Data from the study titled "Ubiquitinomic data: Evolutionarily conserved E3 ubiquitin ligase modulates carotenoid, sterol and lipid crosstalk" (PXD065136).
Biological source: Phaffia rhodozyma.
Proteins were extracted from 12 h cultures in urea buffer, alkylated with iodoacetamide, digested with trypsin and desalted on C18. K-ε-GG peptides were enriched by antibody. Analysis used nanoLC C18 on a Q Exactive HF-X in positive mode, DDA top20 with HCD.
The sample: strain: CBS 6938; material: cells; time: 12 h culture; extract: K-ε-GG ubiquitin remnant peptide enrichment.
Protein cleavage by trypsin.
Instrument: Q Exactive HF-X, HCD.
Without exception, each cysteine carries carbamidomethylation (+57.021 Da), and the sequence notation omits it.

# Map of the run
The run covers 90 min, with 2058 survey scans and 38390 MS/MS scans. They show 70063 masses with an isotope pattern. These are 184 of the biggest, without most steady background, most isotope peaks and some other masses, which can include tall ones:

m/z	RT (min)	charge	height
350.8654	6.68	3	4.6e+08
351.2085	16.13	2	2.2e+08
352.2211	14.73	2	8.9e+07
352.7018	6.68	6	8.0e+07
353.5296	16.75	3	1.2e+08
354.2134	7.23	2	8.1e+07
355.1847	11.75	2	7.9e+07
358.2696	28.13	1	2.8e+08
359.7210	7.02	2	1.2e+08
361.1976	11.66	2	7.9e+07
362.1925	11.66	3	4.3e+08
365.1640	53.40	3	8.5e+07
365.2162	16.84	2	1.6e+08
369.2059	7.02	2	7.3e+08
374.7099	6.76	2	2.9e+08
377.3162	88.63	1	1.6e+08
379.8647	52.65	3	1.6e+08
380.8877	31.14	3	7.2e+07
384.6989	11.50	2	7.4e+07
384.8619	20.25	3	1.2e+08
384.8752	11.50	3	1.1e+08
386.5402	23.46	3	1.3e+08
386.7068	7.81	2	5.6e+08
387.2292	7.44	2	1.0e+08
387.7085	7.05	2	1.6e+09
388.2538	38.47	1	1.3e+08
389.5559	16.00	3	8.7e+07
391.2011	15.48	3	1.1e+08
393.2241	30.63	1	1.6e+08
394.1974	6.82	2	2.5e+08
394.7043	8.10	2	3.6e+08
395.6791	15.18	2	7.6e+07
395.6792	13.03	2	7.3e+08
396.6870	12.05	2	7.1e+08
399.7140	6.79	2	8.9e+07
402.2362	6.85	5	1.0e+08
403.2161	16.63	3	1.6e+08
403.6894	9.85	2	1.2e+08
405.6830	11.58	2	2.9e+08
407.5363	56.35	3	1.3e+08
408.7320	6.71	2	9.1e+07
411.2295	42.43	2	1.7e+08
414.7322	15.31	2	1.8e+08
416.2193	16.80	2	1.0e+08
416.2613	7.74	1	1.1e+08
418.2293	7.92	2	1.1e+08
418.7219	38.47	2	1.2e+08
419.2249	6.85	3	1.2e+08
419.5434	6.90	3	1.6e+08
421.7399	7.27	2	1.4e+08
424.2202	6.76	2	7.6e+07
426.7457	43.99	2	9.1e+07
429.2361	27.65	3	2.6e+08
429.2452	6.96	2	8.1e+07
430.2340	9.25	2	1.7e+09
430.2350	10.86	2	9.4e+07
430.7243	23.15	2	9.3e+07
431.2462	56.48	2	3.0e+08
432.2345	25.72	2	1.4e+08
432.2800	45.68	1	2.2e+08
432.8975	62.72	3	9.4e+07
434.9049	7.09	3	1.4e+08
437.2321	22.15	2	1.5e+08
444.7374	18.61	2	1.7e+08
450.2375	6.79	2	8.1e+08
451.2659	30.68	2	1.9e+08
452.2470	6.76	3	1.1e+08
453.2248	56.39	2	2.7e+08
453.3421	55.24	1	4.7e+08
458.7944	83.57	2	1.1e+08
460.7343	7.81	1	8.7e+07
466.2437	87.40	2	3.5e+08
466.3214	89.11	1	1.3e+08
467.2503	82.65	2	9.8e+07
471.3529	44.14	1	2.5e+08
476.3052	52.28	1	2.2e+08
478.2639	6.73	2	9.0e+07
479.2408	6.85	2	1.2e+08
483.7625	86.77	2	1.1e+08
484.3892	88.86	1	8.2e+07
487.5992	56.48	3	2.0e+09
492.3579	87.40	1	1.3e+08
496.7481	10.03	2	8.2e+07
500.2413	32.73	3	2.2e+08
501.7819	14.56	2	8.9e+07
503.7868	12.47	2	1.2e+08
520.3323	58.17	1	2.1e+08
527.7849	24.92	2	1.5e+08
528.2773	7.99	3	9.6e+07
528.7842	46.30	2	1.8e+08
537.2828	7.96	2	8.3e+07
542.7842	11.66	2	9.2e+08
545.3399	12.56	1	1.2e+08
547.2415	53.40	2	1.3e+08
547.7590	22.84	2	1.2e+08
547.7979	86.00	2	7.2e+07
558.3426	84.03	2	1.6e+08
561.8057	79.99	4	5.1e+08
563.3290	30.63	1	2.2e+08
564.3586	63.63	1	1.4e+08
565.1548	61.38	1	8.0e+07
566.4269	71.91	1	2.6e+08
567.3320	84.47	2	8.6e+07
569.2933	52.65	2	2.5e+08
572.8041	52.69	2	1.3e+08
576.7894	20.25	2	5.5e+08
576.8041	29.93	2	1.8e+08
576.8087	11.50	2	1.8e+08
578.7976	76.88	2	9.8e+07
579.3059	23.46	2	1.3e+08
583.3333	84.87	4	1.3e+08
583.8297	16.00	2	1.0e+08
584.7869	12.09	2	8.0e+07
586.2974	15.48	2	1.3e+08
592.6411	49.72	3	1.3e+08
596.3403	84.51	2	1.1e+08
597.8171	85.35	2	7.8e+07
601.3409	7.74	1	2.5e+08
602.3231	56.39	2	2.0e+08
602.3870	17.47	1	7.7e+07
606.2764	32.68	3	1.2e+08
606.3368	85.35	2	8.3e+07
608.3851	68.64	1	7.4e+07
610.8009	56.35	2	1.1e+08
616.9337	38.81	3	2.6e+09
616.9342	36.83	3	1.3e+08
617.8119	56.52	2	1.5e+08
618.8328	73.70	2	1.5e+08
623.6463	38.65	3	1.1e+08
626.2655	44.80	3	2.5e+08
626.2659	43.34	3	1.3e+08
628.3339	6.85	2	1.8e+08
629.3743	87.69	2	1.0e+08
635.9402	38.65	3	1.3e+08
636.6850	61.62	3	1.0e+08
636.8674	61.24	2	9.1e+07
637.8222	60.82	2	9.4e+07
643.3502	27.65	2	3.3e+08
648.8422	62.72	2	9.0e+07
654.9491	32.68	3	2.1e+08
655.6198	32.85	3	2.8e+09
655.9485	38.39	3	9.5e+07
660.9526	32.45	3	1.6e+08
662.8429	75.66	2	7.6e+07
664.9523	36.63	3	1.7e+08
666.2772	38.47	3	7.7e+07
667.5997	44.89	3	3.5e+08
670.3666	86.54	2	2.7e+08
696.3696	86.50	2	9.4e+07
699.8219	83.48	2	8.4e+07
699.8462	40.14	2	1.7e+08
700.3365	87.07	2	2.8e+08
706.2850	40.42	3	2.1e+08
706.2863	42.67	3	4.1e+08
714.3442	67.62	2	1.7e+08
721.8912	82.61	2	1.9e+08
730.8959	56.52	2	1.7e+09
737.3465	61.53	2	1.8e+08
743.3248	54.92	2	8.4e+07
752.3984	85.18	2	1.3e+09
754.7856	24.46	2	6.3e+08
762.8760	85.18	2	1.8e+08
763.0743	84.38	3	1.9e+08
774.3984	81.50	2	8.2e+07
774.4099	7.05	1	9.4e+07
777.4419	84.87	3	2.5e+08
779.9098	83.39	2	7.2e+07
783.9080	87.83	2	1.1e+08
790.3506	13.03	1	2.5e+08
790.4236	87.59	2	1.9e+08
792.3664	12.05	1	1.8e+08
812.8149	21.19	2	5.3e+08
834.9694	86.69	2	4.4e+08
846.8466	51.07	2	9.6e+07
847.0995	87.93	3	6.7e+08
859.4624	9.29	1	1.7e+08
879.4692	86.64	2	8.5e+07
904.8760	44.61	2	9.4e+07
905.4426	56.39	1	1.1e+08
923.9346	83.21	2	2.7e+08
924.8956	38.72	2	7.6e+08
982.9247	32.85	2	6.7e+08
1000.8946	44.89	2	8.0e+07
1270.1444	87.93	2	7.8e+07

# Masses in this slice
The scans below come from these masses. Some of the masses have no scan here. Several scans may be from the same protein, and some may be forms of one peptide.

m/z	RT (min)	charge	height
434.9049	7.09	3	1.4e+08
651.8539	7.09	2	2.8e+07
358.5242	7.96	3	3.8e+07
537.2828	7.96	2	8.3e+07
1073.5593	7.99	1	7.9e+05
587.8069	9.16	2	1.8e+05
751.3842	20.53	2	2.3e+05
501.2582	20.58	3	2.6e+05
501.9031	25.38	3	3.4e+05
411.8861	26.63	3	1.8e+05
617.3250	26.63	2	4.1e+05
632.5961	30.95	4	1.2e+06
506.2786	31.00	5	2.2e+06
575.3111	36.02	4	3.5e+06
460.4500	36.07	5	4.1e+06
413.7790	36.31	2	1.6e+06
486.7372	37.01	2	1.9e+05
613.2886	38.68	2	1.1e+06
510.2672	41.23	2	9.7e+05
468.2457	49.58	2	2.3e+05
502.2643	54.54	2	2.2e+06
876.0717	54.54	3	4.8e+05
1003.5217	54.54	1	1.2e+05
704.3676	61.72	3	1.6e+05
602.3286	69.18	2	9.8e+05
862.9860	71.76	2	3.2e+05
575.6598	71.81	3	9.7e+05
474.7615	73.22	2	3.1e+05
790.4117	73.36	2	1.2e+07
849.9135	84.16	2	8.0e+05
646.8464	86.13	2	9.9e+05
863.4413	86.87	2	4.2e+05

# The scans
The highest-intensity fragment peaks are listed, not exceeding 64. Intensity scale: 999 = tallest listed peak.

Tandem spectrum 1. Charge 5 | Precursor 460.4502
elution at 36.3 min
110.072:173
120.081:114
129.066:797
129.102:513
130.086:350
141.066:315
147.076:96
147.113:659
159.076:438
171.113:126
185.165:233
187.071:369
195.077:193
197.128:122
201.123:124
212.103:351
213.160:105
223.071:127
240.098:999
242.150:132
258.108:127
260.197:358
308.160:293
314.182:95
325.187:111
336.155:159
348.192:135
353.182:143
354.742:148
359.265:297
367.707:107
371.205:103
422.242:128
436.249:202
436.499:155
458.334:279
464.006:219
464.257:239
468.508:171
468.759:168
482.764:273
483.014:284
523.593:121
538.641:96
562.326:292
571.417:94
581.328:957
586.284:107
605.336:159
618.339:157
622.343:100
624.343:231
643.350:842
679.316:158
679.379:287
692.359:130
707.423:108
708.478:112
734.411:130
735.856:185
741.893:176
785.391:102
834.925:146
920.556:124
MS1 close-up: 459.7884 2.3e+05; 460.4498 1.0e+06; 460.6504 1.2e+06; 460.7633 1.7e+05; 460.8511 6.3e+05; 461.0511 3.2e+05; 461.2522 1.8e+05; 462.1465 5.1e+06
Peak assignments: y1 = 147.113 | y2 = 260.197 | y3 = 359.265 | y4 = 458.334 | y5 = 571.417 | y6 = 708.478 | y6(2+) = 354.742 | y8 = 920.556 | y11(2+) = 622.343 | y13(3+) = 538.641 | y14(3+) = 562.326 | y15(3+) = 581.328 | y16(3+) = 624.343 | y17(3+) = 643.350 | b2 = 258.108 | y1-18 = 129.102 | y1-17 = 130.086 | b2-18 = 240.098 | b3-18 = 353.182 | int. GA = 129.066 | int. GE-28 = 159.076 | int. LG = 171.113 | int. LV-28 = 185.165 | int. GE = 187.071 | int. LV = 213.160 | int. QL = 242.150 | int. AK[+114.0429] = 314.182 | int. GAK[+114.0429] = 371.205 | imm H = 110.072
Suggested sequence: EQLGEGAK[+114.0429]KGEHPDHLVVIK - 0.55; else EQLGEGAKK[+114.0429]GEHPDHLVVIK - 0.45
Too few site-determining ions to place the modification firmly.
Source protein: Inositol-3-phosphate synthase (A0A0F7ST93, Phaffia rhodozyma)

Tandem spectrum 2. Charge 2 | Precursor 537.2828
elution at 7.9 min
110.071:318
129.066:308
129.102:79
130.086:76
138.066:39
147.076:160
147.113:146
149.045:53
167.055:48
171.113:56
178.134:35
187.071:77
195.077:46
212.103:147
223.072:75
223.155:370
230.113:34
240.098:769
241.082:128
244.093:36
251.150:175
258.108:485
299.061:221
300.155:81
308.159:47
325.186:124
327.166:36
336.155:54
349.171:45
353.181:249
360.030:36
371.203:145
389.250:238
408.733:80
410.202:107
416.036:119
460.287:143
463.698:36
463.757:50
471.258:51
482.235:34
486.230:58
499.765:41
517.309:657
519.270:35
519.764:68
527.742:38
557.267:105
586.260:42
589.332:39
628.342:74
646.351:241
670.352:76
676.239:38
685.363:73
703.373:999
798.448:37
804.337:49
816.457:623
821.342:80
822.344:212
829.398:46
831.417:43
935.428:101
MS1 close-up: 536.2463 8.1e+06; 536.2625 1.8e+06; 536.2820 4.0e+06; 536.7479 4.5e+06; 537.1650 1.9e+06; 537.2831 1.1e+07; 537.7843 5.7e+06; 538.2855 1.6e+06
Peak assignments: y1 = 147.113 | y2 = 389.250 | y3 = 460.287 | y4 = 517.309 | y5 = 646.351 | y6 = 703.373 | y7 = 816.457 | y7(2+) = 408.733 | b2 = 258.108 | y1-18 = 129.102 | y1-17 = 130.086 | y5-18 = 628.342 | y6-18 = 685.363 | y7-18 = 798.448 | y8-18(2+) = 463.757 | b2-18 = 240.098 | b2-17 = 241.082 | b3-18 = 353.181 | b4-18 = 410.202 | a2 = 230.113 | int. GA = 129.066 | int. LG = 171.113 | int. GE = 187.071 | int. GEG = 244.093 | int. LGE = 300.155 | int. GAK[+114.0429] = 371.203
Suggested sequence: EQLGEGAK[+114.0429]K - 0.99
Source protein: Inositol-3-phosphate synthase (A0A0F7ST93, Phaffia rhodozyma)

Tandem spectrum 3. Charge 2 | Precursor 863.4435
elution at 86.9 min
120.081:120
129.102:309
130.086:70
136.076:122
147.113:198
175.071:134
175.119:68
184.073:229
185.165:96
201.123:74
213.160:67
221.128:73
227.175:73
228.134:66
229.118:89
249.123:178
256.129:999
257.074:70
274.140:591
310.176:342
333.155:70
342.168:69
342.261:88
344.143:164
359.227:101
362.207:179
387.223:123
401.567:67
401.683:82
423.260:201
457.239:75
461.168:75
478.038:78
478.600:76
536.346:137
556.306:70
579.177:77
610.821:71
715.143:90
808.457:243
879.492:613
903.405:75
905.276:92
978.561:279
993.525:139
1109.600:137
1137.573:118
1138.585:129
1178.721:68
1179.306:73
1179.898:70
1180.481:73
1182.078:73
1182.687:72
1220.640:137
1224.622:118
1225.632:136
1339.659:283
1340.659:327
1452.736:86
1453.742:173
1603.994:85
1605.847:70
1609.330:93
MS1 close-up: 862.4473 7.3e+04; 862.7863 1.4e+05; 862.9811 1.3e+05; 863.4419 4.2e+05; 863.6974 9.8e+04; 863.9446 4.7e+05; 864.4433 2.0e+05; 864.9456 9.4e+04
Peak assignments: y1 = 147.113 | y2 = 310.176 | y3 = 423.260 | y4 = 536.346 | y7 = 808.457 | y8 = 879.492 | y9 = 978.561 | y10 = 1109.600 | y11 = 1224.622 | y12 = 1339.659 | y13 = 1452.736 | b2 = 175.071 | b3 = 274.140 | b4 = 387.223 | y1-18 = 129.102 | y1-17 = 130.086 | b3-18 = 256.129 | a4 = 359.227 | int. VI-28 = 185.165 | int. ID-28 = 201.123 | int. VI = 213.160 | int. LL = 227.175 | int. ID = 229.118 | int. IDD = 344.143 | int. DDMV = 461.168 | imm Y = 136.076 | y11 13C = 1225.632 | y12 13C = 1340.659
Suggested sequence: SSVIDDMVASNALLYK - 0.99
Source protein: Inositol-3-phosphate synthase (A0A0F7ST93, Phaffia rhodozyma)

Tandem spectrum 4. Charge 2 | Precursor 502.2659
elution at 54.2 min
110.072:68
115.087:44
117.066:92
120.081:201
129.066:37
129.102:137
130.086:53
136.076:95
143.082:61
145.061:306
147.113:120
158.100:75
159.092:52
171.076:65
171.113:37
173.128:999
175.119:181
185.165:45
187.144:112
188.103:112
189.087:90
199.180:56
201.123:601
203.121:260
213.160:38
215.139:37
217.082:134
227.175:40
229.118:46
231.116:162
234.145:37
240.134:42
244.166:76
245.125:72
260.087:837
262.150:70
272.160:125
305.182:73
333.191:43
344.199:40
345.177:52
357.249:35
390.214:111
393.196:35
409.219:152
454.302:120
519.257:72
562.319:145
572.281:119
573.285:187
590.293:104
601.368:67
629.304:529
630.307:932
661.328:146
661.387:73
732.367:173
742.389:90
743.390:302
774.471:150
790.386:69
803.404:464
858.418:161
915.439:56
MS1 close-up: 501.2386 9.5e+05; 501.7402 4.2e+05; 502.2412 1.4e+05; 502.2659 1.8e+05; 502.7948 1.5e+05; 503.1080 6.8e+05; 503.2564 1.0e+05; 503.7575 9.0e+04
Peak assignments: y1 = 147.113 | y2 = 333.191 | y3 = 390.214 | y4 = 519.257 | y5 = 590.293 | y6 = 661.328 | y7 = 732.367 | y8 = 803.404 | b2 = 201.123 | b3 = 272.160 | y1-18 = 129.102 | y1-17 = 130.086 | y5-18 = 572.281 | y8-18(2+) = 393.196 | a2 = 173.128 | a3 = 244.166 | imm W = 159.092
Suggested sequence: SLAAAAEGWK - 0.99
Source protein: HMG box-containing protein (A0A0F7SJB8, Phaffia rhodozyma)
Probably co-isolated: SGDLGYFSR (2+), giving b2 = 145.061 | y1 = 175.119 | b3 = 260.087 | y2 = 262.150 | y3 = 409.219 | y5 = 629.304 | y6 = 742.389

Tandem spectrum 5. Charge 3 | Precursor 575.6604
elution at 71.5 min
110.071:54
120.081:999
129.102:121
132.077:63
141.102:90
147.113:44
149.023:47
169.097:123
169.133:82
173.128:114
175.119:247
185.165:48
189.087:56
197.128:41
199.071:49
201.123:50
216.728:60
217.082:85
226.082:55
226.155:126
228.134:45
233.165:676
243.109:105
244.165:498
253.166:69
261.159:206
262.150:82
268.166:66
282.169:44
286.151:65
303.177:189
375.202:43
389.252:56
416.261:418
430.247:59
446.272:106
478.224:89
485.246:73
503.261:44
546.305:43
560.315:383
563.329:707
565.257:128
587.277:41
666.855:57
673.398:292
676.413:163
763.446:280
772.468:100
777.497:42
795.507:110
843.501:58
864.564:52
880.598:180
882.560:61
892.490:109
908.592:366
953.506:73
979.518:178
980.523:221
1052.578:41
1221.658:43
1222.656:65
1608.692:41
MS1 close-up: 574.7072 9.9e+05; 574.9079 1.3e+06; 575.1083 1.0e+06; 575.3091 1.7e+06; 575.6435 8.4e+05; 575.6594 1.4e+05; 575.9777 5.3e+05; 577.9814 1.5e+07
Peak assignments: y1 = 175.119 | y4 = 446.272 | y5 = 560.315 | y6 = 673.398 | y7 = 772.468 | y8 = 843.501 | b2 = 169.097 | b3 = 268.166 | b9 = 953.506 | b10 = 1052.578 | a2 = 141.102
Suggested sequence: APVVK[+114.0429]DGTAVINSLAR - 0.99
Source protein: Inositol-3-phosphate synthase (A0A0F7ST93, Phaffia rhodozyma)

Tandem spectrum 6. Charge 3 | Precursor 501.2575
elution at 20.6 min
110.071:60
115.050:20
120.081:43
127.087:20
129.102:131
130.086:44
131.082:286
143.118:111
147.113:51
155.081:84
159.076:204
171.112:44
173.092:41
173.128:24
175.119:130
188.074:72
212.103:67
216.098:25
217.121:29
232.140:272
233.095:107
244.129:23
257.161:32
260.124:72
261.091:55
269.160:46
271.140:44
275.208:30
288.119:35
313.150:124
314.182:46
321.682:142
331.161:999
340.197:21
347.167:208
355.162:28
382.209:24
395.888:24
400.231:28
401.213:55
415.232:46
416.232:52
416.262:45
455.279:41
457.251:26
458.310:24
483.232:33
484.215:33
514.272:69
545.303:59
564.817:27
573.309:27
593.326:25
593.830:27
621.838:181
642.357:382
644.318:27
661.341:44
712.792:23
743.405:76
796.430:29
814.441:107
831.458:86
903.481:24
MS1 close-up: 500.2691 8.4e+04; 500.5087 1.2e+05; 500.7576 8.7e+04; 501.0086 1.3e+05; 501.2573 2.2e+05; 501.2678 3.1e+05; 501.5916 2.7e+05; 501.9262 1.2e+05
Peak assignments: y1 = 175.119 | y3 = 416.262 | y4 = 545.303 | y5 = 642.357 | y5(2+) = 321.682 | y6 = 743.405 | y7 = 814.441 | b2 = 159.076 | b3 = 288.119 | y7-18 = 796.430 | a2 = 131.082 | a3 = 260.124 | int. PEQ = 355.162 | int. SAK[+114.0429] = 401.213 | int. K[+114.0429]AT = 415.232
Suggested sequence: SAESAK[+114.0429]ATPEQIR - 0.99
Source protein: Diamine acetyltransferase (A0A0F7SQT5, Phaffia rhodozyma)

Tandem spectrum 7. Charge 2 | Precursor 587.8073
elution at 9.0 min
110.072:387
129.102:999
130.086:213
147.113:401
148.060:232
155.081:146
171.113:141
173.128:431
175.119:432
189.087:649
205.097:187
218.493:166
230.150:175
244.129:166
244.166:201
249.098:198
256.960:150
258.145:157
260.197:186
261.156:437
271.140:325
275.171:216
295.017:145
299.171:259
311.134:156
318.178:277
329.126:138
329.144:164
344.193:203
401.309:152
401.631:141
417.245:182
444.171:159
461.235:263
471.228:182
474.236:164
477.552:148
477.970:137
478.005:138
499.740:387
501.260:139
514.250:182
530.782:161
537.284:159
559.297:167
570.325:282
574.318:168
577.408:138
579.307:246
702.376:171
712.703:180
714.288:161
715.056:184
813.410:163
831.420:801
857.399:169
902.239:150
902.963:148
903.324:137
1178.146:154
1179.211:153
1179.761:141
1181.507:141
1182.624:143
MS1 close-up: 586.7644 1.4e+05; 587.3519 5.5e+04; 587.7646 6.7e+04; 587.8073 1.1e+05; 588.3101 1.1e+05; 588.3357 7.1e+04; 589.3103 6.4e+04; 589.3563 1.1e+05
Peak assignments: y1 = 147.113 | y3 = 275.171 | y5 = 461.235 | y6 = 574.318 | y7 = 702.376 | y8 = 831.420 | y9(2+) = 537.284 | b2 = 344.193 | y1-18 = 129.102 | y1-17 = 130.086 | y3-17 = 258.145 | y8-18 = 813.410
Suggested sequence: TK[+114.0429]EQLGEGAK - 0.99
Source protein: Inositol-3-phosphate synthase (A0A0F7ST93, Phaffia rhodozyma)

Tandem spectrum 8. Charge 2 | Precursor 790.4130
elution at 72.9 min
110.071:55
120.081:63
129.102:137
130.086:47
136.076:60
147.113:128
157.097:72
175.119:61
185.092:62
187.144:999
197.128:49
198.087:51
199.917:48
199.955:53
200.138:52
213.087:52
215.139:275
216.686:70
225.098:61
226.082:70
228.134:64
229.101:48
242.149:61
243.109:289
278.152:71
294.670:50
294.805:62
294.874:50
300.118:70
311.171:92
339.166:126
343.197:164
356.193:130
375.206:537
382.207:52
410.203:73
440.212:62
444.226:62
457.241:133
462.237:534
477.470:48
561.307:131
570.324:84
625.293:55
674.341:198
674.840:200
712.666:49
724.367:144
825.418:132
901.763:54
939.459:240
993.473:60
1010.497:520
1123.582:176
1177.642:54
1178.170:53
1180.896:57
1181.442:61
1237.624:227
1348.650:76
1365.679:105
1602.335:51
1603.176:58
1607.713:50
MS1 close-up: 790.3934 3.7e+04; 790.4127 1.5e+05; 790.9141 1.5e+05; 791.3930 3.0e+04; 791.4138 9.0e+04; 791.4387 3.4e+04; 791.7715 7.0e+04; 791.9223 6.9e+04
Peak assignments: y1 = 147.113 | y2 = 278.152 | y3 = 375.206 | y4 = 462.237 | y5 = 561.307 | y6 = 724.367 | y7 = 825.418 | y8 = 939.459 | y9 = 1010.497 | y10 = 1123.582 | y11 = 1237.624 | y12 = 1365.679 | b2 = 215.139 | b3 = 343.197 | b4 = 457.241 | b5 = 570.324 | y1-18 = 129.102 | y1-17 = 130.086 | y4-18 = 444.226 | y9-17 = 993.473 | y12-17 = 1348.650 | y12-18(2+) = 674.341 | b2-18 = 197.128 | b4-17 = 440.212 | a2 = 187.144 | int. SP-28 = 157.097 | int. SP = 185.092 | int. NL-28 = 200.138 | int. NL = 228.134 | int. PM = 229.101 | int. IQ = 242.149 | int. QN = 243.109 | int. IQN = 356.193 | imm Y = 136.076 | y12-18(2+) 13C = 674.840
Suggested sequence: TIQNLANTYVSPMK - 0.99
Source protein: HMG box-containing protein (A0A0F7SJB8, Phaffia rhodozyma)

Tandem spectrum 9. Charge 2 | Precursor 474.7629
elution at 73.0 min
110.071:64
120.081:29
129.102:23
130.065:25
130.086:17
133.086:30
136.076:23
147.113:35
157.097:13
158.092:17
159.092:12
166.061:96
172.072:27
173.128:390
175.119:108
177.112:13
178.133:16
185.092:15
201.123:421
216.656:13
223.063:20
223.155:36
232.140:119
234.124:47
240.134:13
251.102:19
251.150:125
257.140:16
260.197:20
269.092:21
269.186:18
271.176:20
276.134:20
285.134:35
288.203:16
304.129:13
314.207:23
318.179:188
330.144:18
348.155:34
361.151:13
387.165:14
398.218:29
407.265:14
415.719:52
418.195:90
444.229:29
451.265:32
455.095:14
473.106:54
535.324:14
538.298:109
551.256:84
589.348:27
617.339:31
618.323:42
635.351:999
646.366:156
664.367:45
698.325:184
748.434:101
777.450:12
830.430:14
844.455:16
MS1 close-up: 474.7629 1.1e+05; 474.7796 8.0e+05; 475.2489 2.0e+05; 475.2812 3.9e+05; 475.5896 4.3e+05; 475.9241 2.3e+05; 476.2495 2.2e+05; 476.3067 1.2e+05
Peak assignments: y1 = 147.113 | y2 = 260.197 | y3 = 407.265 | y4 = 535.324 | y5 = 664.367 | y6 = 777.450 | b2 = 172.072 | y1-18 = 129.102 | y1-17 = 130.086 | imm F = 120.081
Suggested sequence: NGLEQFLK - 0.90
Source protein: Inositol-3-phosphate synthase (A0A0F7ST93, Phaffia rhodozyma)
Probably co-isolated: SLIPSYIR (2+), giving y1 = 175.119 | b2 = 201.123 | y2 = 288.203 | b3 = 314.207 | y3 = 451.265 | y4 = 538.298 | y5 = 635.351 | y6 = 748.434

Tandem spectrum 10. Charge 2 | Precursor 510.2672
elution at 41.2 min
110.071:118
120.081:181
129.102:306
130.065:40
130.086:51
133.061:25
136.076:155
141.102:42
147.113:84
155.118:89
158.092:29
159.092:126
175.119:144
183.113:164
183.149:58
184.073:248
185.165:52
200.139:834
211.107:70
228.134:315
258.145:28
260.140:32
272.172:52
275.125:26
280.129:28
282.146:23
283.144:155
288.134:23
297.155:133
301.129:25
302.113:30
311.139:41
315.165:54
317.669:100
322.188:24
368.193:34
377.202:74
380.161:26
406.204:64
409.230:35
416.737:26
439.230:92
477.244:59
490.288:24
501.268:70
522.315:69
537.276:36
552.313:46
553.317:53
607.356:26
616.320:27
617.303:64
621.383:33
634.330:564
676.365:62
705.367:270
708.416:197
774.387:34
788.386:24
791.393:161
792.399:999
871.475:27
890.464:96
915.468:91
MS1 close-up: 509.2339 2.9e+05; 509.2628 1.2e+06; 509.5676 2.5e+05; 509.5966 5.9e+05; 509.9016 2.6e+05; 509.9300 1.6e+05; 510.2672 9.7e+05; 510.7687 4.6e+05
Peak assignments: y1 = 175.119 | y2 = 322.188 | y4 = 537.276 | y5 = 634.330 | y5(2+) = 317.669 | y6 = 705.367 | y7 = 792.399 | b2 = 228.134 | b3 = 315.165 | y1-17 = 158.092 | y4-18(2+) = 260.140 | y5-18 = 616.320 | y5-17 = 617.303 | y7-18 = 774.387 | b2-17 = 211.107 | b3-18 = 297.155 | b4-18 = 368.193 | a2 = 200.139 | imm F = 120.081
Suggested sequence: NLSAPSQFR - 0.99
Source protein: Inositol-3-phosphate synthase (A0A0F7ST93, Phaffia rhodozyma)
Probably co-isolated: FYSVIHPR (2+), giving y2 = 272.172 | b2 = 311.139 | y3 = 409.230 | y4 = 522.315 | y5 = 621.383 | y6 = 708.416 | y7 = 871.475

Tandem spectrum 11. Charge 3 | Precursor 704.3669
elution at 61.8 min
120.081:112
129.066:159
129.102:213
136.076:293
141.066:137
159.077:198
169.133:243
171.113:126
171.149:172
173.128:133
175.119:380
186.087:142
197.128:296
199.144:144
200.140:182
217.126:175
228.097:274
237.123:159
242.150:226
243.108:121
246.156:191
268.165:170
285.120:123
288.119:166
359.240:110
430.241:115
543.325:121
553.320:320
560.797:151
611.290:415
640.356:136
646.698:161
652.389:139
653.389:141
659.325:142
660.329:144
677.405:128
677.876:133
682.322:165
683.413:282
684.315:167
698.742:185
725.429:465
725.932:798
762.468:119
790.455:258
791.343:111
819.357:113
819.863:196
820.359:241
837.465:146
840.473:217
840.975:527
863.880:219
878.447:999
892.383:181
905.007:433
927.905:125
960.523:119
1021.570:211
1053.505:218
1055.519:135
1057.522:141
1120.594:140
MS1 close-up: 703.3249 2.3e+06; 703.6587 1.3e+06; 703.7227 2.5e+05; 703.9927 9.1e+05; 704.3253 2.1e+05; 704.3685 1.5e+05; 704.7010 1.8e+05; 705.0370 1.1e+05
Peak assignments: y1 = 175.119 | y5 = 611.290 | y6 = 682.322 | y8 = 878.447 | y9 = 1120.594 | y9(2+) = 560.797 | b2 = 159.077 | b2-18 = 141.066 | b3-18 = 228.097 | int. PVA = 268.165 | imm Y = 136.076
Suggested sequence: ASSIEYLNIK[+114.0429]PVAPSHDR - 0.85
Source protein: Pleiotropic drug resistance proteins (PDR1-15), ABC superfamily (A0A0F7SH15, Phaffia rhodozyma)

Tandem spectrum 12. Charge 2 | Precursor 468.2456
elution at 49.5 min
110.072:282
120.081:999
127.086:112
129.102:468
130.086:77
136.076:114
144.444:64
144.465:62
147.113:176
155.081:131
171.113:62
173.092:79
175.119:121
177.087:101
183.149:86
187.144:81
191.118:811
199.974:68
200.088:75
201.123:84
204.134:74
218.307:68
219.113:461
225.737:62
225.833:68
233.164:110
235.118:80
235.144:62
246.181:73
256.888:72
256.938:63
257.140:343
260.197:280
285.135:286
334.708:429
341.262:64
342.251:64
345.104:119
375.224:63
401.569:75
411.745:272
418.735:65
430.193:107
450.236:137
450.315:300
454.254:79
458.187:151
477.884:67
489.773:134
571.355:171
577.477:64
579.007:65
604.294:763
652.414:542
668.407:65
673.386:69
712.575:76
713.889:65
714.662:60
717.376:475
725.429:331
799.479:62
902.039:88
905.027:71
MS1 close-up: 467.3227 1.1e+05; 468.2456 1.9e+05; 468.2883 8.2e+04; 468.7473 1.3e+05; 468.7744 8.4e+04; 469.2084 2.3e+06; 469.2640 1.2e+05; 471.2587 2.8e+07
Peak assignments: y1 = 147.113 | y2 = 260.197 | y3 = 375.224 | y6 = 604.294 | y7 = 717.376 | b2 = 219.113 | y1-18 = 129.102 | y1-17 = 130.086 | a2 = 191.118 | int. GGDD = 345.104 | imm F = 120.081
Suggested sequence: AFIGGDDLK - 0.99
Source protein: Inositol-3-phosphate synthase (A0A0F7ST93, Phaffia rhodozyma)

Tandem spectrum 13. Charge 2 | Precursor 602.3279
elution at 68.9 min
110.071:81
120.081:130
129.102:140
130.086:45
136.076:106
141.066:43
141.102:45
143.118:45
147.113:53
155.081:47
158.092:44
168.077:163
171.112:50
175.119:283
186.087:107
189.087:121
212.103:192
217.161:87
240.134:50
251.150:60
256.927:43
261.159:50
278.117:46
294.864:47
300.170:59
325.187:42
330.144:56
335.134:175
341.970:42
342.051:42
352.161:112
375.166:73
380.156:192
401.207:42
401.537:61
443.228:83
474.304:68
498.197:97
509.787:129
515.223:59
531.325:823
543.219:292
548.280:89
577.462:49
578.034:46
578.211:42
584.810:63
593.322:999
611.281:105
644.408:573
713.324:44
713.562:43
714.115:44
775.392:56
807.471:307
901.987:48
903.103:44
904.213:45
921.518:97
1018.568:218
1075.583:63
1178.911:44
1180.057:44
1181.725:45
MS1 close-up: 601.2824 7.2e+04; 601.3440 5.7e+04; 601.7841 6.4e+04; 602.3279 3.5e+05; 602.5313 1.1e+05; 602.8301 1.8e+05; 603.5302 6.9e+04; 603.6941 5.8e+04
Peak assignments: y1 = 175.119 | y4 = 474.304 | y5 = 531.325 | y6 = 644.408 | y7 = 807.471 | y8 = 921.518 | y9 = 1018.568 | y9(2+) = 509.787 | y10 = 1075.583 | b2 = 186.087 | b2-18 = 168.077 | b4-17 = 380.156 | b5-17 = 543.219 | b7-17 = 713.324 | a2 = 158.092 | precursor-18(2+) = 593.322 | int. IG-28 = 143.118 | int. GP = 155.081 | int. IG = 171.112 | int. PN = 212.103 | int. PNY = 375.166 | imm Y = 136.076
Suggested sequence: QGPNYIGSLVR - 0.99
Source protein: Inositol-3-phosphate synthase (A0A0F7ST93, Phaffia rhodozyma)

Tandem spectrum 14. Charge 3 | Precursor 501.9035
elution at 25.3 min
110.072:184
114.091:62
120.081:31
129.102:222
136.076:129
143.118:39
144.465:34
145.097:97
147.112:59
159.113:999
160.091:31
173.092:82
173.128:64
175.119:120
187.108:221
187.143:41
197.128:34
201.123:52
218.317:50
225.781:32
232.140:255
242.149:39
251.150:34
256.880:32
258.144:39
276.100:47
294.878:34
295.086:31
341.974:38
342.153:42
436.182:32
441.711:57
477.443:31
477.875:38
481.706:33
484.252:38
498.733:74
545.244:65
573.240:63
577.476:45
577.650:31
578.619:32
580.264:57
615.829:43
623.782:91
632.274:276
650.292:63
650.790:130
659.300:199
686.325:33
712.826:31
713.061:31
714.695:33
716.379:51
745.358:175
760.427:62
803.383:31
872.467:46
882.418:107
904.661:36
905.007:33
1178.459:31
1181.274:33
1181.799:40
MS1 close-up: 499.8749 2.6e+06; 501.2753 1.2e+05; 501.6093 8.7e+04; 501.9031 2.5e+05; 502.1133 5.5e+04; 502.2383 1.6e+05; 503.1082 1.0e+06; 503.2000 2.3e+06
Peak assignments: y1 = 175.119 | y2 = 232.140 | y6 = 632.274 | y7 = 745.358 | y8 = 882.418 | y8(2+) = 441.711 | y9(2+) = 498.733 | y10(2+) = 580.264 | y11(2+) = 623.782 | y12(2+) = 659.300 | b2 = 187.108 | b3 = 258.144 | y12-18(2+) = 650.292 | y12-17(2+) = 650.790 | a2 = 159.113 | int. HL = 251.150 | int. ASYN = 436.182 | imm H = 110.072 | imm Y = 136.076
Suggested sequence: SVASYNHLGNNDGR - 0.99
Source protein: Inositol-3-phosphate synthase (A0A0F7ST93, Phaffia rhodozyma)

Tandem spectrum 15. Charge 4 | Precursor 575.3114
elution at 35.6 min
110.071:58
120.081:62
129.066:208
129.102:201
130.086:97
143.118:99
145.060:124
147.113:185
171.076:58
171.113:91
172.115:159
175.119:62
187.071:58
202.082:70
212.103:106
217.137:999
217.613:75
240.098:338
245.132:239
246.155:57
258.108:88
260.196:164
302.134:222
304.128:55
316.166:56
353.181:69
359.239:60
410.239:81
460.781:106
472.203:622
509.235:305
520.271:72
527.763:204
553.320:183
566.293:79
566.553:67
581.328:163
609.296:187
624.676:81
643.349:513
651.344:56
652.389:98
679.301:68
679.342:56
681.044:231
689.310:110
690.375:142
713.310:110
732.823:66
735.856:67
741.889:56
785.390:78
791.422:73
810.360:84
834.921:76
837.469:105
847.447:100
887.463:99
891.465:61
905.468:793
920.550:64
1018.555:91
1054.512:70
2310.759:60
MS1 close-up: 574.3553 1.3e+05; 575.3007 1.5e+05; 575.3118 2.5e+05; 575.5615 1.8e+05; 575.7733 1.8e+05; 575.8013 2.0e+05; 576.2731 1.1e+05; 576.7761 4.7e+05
Peak assignments: y1 = 147.113 | y2 = 260.196 | y8 = 920.550 | y8(2+) = 460.781 | y15(3+) = 581.328 | y17(3+) = 643.349 | y18(3+) = 681.044 | b2 = 258.108 | y1-18 = 129.102 | y1-17 = 130.086 | b2-18 = 240.098 | b3-18 = 353.181 | imm H = 110.071
Suggested sequence: EQLGEGAK[+114.0429]KGEHPDHLVVIK - 0.50; else EQLGEGAKK[+114.0429]GEHPDHLVVIK - 0.40
Too few site-determining ions to place the modification firmly.
Source protein: Inositol-3-phosphate synthase (A0A0F7ST93, Phaffia rhodozyma)

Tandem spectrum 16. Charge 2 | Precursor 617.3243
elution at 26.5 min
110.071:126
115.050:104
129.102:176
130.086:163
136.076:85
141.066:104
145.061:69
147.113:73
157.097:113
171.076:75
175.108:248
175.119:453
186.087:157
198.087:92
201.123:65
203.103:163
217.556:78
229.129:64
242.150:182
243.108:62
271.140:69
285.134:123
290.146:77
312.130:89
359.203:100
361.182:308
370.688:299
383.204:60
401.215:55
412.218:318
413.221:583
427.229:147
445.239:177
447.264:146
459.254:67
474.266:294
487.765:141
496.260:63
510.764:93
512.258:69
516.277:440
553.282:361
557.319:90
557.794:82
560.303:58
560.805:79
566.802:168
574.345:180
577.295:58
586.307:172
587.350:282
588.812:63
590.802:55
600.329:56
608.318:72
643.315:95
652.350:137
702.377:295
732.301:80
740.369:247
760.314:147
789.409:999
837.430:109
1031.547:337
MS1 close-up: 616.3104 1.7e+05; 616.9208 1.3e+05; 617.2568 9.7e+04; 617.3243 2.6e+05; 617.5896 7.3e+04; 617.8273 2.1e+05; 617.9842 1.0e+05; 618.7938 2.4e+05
Peak assignments: y1 = 175.119 | y2 = 290.146 | y3 = 361.182 | y4 = 474.266 | y5 = 587.350 | y6 = 702.377 | y7 = 789.409 | y8 = 1031.547 | y8(2+) = 516.277 | y9(2+) = 566.802 | b2 = 203.103 | b3 = 445.239 | y9-18(2+) = 557.794 | b3-18 = 427.229 | a2 = 175.108 | precursor-18(2+) = 608.318
Suggested sequence: TTK[+114.0429]SDIIADR - 0.99
Source protein: Pleiotropic drug resistance proteins (PDR1-15), ABC superfamily (A0A0F7SH15, Phaffia rhodozyma)

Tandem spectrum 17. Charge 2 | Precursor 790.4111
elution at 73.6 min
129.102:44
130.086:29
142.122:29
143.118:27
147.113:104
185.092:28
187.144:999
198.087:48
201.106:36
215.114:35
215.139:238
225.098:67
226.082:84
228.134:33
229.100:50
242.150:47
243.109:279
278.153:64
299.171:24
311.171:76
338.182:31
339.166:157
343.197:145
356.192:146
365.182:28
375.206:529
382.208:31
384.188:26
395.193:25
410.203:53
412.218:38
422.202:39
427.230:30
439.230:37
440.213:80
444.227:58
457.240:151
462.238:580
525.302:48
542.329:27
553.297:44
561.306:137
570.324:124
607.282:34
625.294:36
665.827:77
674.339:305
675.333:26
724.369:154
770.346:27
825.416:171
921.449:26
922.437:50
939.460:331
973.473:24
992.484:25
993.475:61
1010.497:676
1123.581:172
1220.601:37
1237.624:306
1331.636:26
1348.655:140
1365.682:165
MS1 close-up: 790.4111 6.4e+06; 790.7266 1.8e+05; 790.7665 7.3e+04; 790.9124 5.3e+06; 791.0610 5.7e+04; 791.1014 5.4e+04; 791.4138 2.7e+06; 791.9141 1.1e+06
The same precursor as scan 8. Recurring here: that scan's y5, y6, y7, y8, y9, y10, y11 and y12.
Peak assignments: y1 = 147.113 | y2 = 278.153 | y3 = 375.206 | y4 = 462.238 | y5 = 561.306 | y6 = 724.369 | y7 = 825.416 | y8 = 939.460 | y9 = 1010.497 | y10 = 1123.581 | y11 = 1237.624 | y12 = 1365.682 | b2 = 215.139 | b3 = 343.197 | b4 = 457.240 | b5 = 570.324 | y1-18 = 129.102 | y1-17 = 130.086 | y4-18 = 444.227 | y8-18 = 921.449 | y8-17 = 922.437 | y9-18 = 992.484 | y9-17 = 993.475 | y11-17 = 1220.601 | y12-17 = 1348.655 | y12-18(2+) = 674.339 | b4-18 = 439.230 | b4-17 = 440.213 | b5-17 = 553.297 | a2 = 187.144 | a5 = 542.329 | int. SP = 185.092 | int. PM-28 = 201.106 | int. QN-28 = 215.114 | int. NL = 228.134 | int. PM = 229.100 | int. IQ = 242.150 | int. QN = 243.109 | int. NLA = 299.171 | int. IQN = 356.192 | int. QNLA = 427.230
Suggested sequence: TIQNLANTYVSPMK - 0.99
Source protein: HMG box-containing protein (A0A0F7SJB8, Phaffia rhodozyma)

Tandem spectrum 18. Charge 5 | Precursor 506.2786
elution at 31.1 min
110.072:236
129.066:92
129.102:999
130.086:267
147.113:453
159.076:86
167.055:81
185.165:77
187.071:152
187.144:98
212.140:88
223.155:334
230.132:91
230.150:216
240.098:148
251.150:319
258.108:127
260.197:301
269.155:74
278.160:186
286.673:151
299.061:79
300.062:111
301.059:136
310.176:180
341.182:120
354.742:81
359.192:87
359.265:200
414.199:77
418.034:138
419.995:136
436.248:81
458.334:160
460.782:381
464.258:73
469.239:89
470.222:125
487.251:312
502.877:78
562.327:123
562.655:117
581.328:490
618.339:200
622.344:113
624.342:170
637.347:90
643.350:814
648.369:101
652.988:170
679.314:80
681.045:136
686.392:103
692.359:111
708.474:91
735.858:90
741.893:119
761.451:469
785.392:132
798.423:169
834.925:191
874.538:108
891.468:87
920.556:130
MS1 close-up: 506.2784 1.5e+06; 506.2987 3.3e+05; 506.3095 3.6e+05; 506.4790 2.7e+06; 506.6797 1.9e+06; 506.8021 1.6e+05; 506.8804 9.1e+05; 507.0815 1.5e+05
Peak assignments: y1 = 147.113 | y2 = 260.197 | y3 = 359.265 | y4 = 458.334 | y6 = 708.474 | y6(2+) = 354.742 | y8 = 920.556 | y8(2+) = 460.782 | y11(2+) = 622.344 | y12(2+) = 686.392 | y15(3+) = 581.328 | y16(3+) = 624.342 | y17(3+) = 643.350 | y18(3+) = 681.045 | b2 = 230.150 | b3 = 359.192 | b4 = 487.251 | b17(3+) = 652.988 | y1-18 = 129.102 | y1-17 = 130.086 | b2-18 = 212.140 | b3-18 = 341.182 | b4-18 = 469.239 | b4-17 = 470.222 | precursor-17(5+) = 502.877 | int. GA = 129.066 | int. GE-28 = 159.076 | int. GE = 187.071 | int. HL-28 = 223.155 | int. EQ-18 = 240.098 | int. HL = 251.150 | int. EQ = 258.108 | imm H = 110.072
Suggested sequence: TKEQLGEGAK[+114.0429]KGEHPDHLVVIK - 0.90; else TKEQLGEGAKK[+114.0429]GEHPDHLVVIK - 0.10
Too few site-determining ions to place the modification firmly.
Source protein: Inositol-3-phosphate synthase (A0A0F7ST93, Phaffia rhodozyma)

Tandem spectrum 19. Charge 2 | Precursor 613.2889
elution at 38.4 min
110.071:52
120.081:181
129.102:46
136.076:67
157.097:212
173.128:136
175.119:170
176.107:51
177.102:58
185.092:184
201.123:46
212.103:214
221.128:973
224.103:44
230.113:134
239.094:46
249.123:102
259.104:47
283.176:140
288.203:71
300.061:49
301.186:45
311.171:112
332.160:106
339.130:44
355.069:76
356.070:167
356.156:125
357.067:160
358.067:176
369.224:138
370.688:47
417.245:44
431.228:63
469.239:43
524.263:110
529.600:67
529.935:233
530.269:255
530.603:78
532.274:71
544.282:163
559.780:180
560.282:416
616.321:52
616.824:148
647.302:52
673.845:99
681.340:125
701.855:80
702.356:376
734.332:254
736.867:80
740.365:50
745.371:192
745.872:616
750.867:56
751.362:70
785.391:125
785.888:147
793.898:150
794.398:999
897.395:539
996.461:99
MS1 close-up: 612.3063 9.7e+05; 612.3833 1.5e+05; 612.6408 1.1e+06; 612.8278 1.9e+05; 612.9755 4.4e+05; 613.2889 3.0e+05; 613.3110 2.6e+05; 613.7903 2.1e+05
Peak assignments: y1 = 175.119 | y2 = 288.203 | y3 = 417.245 | y4 = 532.274 | y5 = 647.302 | y6 = 734.332 | y7 = 897.395 | y8 = 996.461 | b3 = 230.113 | b3-18 = 212.103 | b4-18 = 311.171 | imm Y = 136.076
Suggested sequence: GATVYSDDEIR - 0.99
Source protein: Inositol-3-phosphate synthase (A0A0F7ST93, Phaffia rhodozyma)

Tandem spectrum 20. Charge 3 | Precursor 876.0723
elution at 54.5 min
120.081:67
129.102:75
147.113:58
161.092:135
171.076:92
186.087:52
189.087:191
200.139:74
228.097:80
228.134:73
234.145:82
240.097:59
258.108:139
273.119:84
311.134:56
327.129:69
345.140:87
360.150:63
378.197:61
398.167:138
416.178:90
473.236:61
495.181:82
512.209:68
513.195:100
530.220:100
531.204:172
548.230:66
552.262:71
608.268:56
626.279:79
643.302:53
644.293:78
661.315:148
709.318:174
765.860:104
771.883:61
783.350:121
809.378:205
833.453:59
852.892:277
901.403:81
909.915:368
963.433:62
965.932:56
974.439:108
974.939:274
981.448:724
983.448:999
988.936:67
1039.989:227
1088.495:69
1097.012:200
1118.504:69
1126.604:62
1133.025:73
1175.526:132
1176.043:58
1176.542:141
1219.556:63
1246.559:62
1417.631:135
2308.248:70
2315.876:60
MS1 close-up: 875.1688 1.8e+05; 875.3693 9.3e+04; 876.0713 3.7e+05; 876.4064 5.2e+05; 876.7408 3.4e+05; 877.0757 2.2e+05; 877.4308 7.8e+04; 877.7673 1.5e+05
Peak assignments: y1 = 147.113 | y2 = 234.145 | y3(2+) = 161.092 | y4 = 378.197 | y6 = 552.262 | y9 = 783.350 | y11 = 981.448 | y12 = 1118.504 | y13 = 1175.526 | y14 = 1246.559 | y16 = 1417.631 | y16(2+) = 709.318 | y17(2+) = 765.860 | y18(2+) = 809.378 | y19(2+) = 852.892 | y20(2+) = 909.915 | y21(2+) = 983.448 | y22(2+) = 1039.989 | y23(2+) = 1097.012 | y25(2+) = 1176.043 | y26(2+) = 1219.556 | b2 = 189.087 | b6 = 548.230 | b7 = 661.315 | y1-18 = 129.102 | y11-18 = 963.433 | y20-17(2+) = 901.403 | y21-18(2+) = 974.439 | y21-17(2+) = 974.939 | y23-17(2+) = 1088.495 | b2-18 = 171.076 | b3-18 = 258.108 | b4-18 = 345.140 | b5-18 = 416.178 | b6-18 = 530.220 | b6-17 = 531.204 | b7-18 = 643.302 | b7-17 = 644.293 | int. AN = 186.087 | int. NI-28 = 200.139 | int. NI = 228.134 | int. SAN = 273.119 | int. SSAN = 360.150 | imm F = 120.081 | y25(2+) 13C = 1176.542
Suggested sequence: TSSSANIFNSSLGNAGHPTGSSSSGSSK - 0.99
Source protein: Sds3-like (A0A0F7SI50, Phaffia rhodozyma)

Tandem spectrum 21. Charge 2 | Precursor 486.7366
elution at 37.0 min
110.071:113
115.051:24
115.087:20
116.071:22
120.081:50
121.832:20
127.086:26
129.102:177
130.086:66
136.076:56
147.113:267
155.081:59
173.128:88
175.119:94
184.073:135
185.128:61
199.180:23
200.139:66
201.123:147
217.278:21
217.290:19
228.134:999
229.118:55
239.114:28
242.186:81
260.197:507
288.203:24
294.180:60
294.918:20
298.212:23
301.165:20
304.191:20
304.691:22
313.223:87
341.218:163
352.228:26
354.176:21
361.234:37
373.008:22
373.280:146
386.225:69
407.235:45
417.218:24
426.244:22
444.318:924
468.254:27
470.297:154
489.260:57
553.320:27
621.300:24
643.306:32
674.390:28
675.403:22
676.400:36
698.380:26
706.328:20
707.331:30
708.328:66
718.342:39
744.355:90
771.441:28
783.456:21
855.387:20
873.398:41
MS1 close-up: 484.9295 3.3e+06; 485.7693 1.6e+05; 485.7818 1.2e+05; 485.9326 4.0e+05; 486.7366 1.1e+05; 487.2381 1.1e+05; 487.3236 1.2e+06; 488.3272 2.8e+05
Peak assignments: y1 = 147.113 | y2 = 294.180 | y5 = 643.306 | y6 = 744.355 | y7 = 873.398 | b2 = 229.118 | y1-18 = 129.102 | y1-17 = 130.086 | y7-18 = 855.387 | a2 = 201.123 | imm F = 120.081 | imm Y = 136.076
Suggested sequence: VETGYEFK - 0.90
Source protein: Inositol-3-phosphate synthase (A0A0F7ST93, Phaffia rhodozyma)

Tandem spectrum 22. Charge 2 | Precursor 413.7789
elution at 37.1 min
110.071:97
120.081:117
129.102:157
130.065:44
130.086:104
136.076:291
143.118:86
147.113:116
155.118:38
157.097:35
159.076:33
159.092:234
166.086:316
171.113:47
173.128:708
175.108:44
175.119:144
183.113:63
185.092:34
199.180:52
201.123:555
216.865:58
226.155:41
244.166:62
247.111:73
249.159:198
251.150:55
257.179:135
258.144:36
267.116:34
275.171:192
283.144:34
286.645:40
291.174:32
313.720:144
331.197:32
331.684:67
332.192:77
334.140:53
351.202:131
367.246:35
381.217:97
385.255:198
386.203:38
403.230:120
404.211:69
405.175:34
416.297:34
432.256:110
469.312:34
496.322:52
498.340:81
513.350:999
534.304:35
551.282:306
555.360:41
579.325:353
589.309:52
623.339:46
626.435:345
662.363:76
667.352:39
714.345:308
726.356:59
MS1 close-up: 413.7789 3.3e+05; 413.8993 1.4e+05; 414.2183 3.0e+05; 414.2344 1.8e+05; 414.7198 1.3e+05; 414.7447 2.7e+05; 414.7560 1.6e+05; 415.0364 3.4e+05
Peak assignments: y1 = 147.113 | y3 = 416.297 | y4 = 513.350 | y4(2+) = 257.179 | y5 = 626.435 | y5(2+) = 313.720 | b2 = 201.123 | y1-18 = 129.102 | y1-17 = 130.086 | y4-17 = 496.322 | b2-18 = 183.113 | a2 = 173.128 | int. PLR = 367.246
Suggested sequence: SLLPLRK - 0.85
Source protein: HMG box-containing protein (A0A0F7SJB8, Phaffia rhodozyma)

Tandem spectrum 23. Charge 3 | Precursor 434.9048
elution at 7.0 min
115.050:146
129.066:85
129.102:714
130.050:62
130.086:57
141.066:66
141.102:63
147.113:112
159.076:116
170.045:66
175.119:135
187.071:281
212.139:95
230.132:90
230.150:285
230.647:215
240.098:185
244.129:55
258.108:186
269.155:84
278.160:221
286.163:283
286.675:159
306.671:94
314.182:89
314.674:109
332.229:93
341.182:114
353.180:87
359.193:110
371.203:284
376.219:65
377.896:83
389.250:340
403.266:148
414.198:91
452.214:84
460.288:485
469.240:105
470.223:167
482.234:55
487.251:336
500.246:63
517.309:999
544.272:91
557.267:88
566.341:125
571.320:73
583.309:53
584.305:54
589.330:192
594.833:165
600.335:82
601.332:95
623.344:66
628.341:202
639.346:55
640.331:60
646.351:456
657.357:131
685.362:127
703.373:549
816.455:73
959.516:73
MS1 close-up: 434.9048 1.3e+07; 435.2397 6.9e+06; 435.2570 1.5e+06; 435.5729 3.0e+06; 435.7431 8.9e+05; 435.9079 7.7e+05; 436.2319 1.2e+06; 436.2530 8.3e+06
Compared with scan 2, the neutral mass is about 229.14 Da heavier. The peaks in common include that scan's y1, y2, y3, y4, y5, y6 and y7. Moved by the same mass: scan 2's b2 to 487.251 (b4 here).
Peak assignments: y1 = 147.113 | y2 = 389.250 | y3 = 460.288 | y3(2+) = 230.647 | y4 = 517.309 | y5 = 646.351 | y6 = 703.373 | y7 = 816.455 | y10(2+) = 601.332 | b2 = 230.150 | b3 = 359.193 | b4 = 487.251 | b4(2+) = 244.129 | b5 = 600.335 | b6 = 657.357 | y1-18 = 129.102 | y1-17 = 130.086 | y5-18 = 628.341 | y5-18(2+) = 314.674 | y6-18 = 685.362 | b2-18 = 212.139 | b3-18 = 341.182 | b4-18 = 469.240 | b4-17 = 470.223 | b5-17 = 583.309 | b6-18 = 639.346 | b6-17 = 640.331 | int. GA = 129.066 | int. GE-28 = 159.076 | int. GE = 187.071 | int. EQ-18 = 240.098 | int. EQ = 258.108 | int. AK[+114.0429] = 314.182 | int. GAK[+114.0429] = 371.203 | int. EGAK[+114.0429] = 500.246
Suggested sequence: TKEQLGEGAK[+114.0429]K - 0.99
Source protein: Inositol-3-phosphate synthase (A0A0F7ST93, Phaffia rhodozyma)

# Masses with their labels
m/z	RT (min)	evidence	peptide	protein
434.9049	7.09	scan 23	TKEQLGEGAK[+114.0429]K	Inositol-3-phosphate synthase (A0A0F7ST93)
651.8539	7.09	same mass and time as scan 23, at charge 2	TKEQLGEGAK[+114.0429]K	Inositol-3-phosphate synthase (A0A0F7ST93)
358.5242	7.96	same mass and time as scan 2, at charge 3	EQLGEGAK[+114.0429]K	Inositol-3-phosphate synthase (A0A0F7ST93)
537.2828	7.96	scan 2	EQLGEGAK[+114.0429]K	Inositol-3-phosphate synthase (A0A0F7ST93)
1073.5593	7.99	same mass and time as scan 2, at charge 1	EQLGEGAK[+114.0429]K	Inositol-3-phosphate synthase (A0A0F7ST93)
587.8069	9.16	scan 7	TK[+114.0429]EQLGEGAK	Inositol-3-phosphate synthase (A0A0F7ST93)
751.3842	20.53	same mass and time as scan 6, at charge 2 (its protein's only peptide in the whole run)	SAESAK[+114.0429]ATPEQIR	Diamine acetyltransferase (A0A0F7SQT5) (rests on one peptide)
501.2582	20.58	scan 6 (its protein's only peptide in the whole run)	SAESAK[+114.0429]ATPEQIR	Diamine acetyltransferase (A0A0F7SQT5) (rests on one peptide)
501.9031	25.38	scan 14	SVASYNHLGNNDGR	Inositol-3-phosphate synthase (A0A0F7ST93)
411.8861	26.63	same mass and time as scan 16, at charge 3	TTK[+114.0429]SDIIADR	Pleiotropic drug resistance proteins (PDR1-15), ABC superfamily (A0A0F7SH15)
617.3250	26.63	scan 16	TTK[+114.0429]SDIIADR	Pleiotropic drug resistance proteins (PDR1-15), ABC superfamily (A0A0F7SH15)
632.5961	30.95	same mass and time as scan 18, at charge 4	TKEQLGEGAK[+114.0429]KGEHPDHLVVIK (site uncertain)	Inositol-3-phosphate synthase (A0A0F7ST93)
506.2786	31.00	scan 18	TKEQLGEGAK[+114.0429]KGEHPDHLVVIK (site uncertain)	Inositol-3-phosphate synthase (A0A0F7ST93)
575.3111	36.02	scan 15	EQLGEGAK[+114.0429]KGEHPDHLVVIK (site uncertain)	Inositol-3-phosphate synthase (A0A0F7ST93)
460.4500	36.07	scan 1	EQLGEGAK[+114.0429]KGEHPDHLVVIK (site uncertain)	Inositol-3-phosphate synthase (A0A0F7ST93)
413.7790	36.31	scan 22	SLLPLRK	HMG box-containing protein (A0A0F7SJB8)
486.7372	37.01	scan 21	VETGYEFK	Inositol-3-phosphate synthase (A0A0F7ST93)
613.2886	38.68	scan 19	GATVYSDDEIR	Inositol-3-phosphate synthase (A0A0F7ST93)
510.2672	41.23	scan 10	NLSAPSQFR	Inositol-3-phosphate synthase (A0A0F7ST93)
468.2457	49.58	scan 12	AFIGGDDLK	Inositol-3-phosphate synthase (A0A0F7ST93)
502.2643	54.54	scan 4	SLAAAAEGWK	HMG box-containing protein (A0A0F7SJB8)
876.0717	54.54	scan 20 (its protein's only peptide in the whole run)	TSSSANIFNSSLGNAGHPTGSSSSGSSK	Sds3-like (A0A0F7SI50) (rests on one peptide)
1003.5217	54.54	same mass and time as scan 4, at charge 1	SLAAAAEGWK	HMG box-containing protein (A0A0F7SJB8)
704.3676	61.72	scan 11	ASSIEYLNIK[+114.0429]PVAPSHDR	Pleiotropic drug resistance proteins (PDR1-15), ABC superfamily (A0A0F7SH15)
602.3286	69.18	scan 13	QGPNYIGSLVR	Inositol-3-phosphate synthase (A0A0F7ST93)
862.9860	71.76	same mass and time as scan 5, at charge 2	APVVK[+114.0429]DGTAVINSLAR	Inositol-3-phosphate synthase (A0A0F7ST93)
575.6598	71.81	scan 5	APVVK[+114.0429]DGTAVINSLAR	Inositol-3-phosphate synthase (A0A0F7ST93)
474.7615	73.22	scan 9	NGLEQFLK	Inositol-3-phosphate synthase (A0A0F7ST93)
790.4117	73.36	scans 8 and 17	TIQNLANTYVSPMK	HMG box-containing protein (A0A0F7SJB8)
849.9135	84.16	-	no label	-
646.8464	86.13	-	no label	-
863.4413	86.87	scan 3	SSVIDDMVASNALLYK	Inositol-3-phosphate synthase (A0A0F7ST93)

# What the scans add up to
- Scans 1, 2, 3, 5, 7, 9, 10, 12, 13, 14, 15, 18, 19, 21 and 23: 14 peptides of Inositol-3-phosphate synthase (A0A0F7ST93, Phaffia rhodozyma). These scans cover residues 52-62, 84-91, 134-144, 340-348, 371-393, 400-437, 530-545 and 548-555 of its 573 residues.
- Scans 4, 8, 17 and 22: 3 peptides of HMG box-containing protein (A0A0F7SJB8, Phaffia rhodozyma). These scans cover residues 10-23, 58-67 and 123-129 of its 178 residues.
- Scans 11 and 16: 2 peptides of Pleiotropic drug resistance proteins (PDR1-15), ABC superfamily (A0A0F7SH15, Phaffia rhodozyma). These scans cover residues 360-377 and 1023-1032 of its 1330 residues.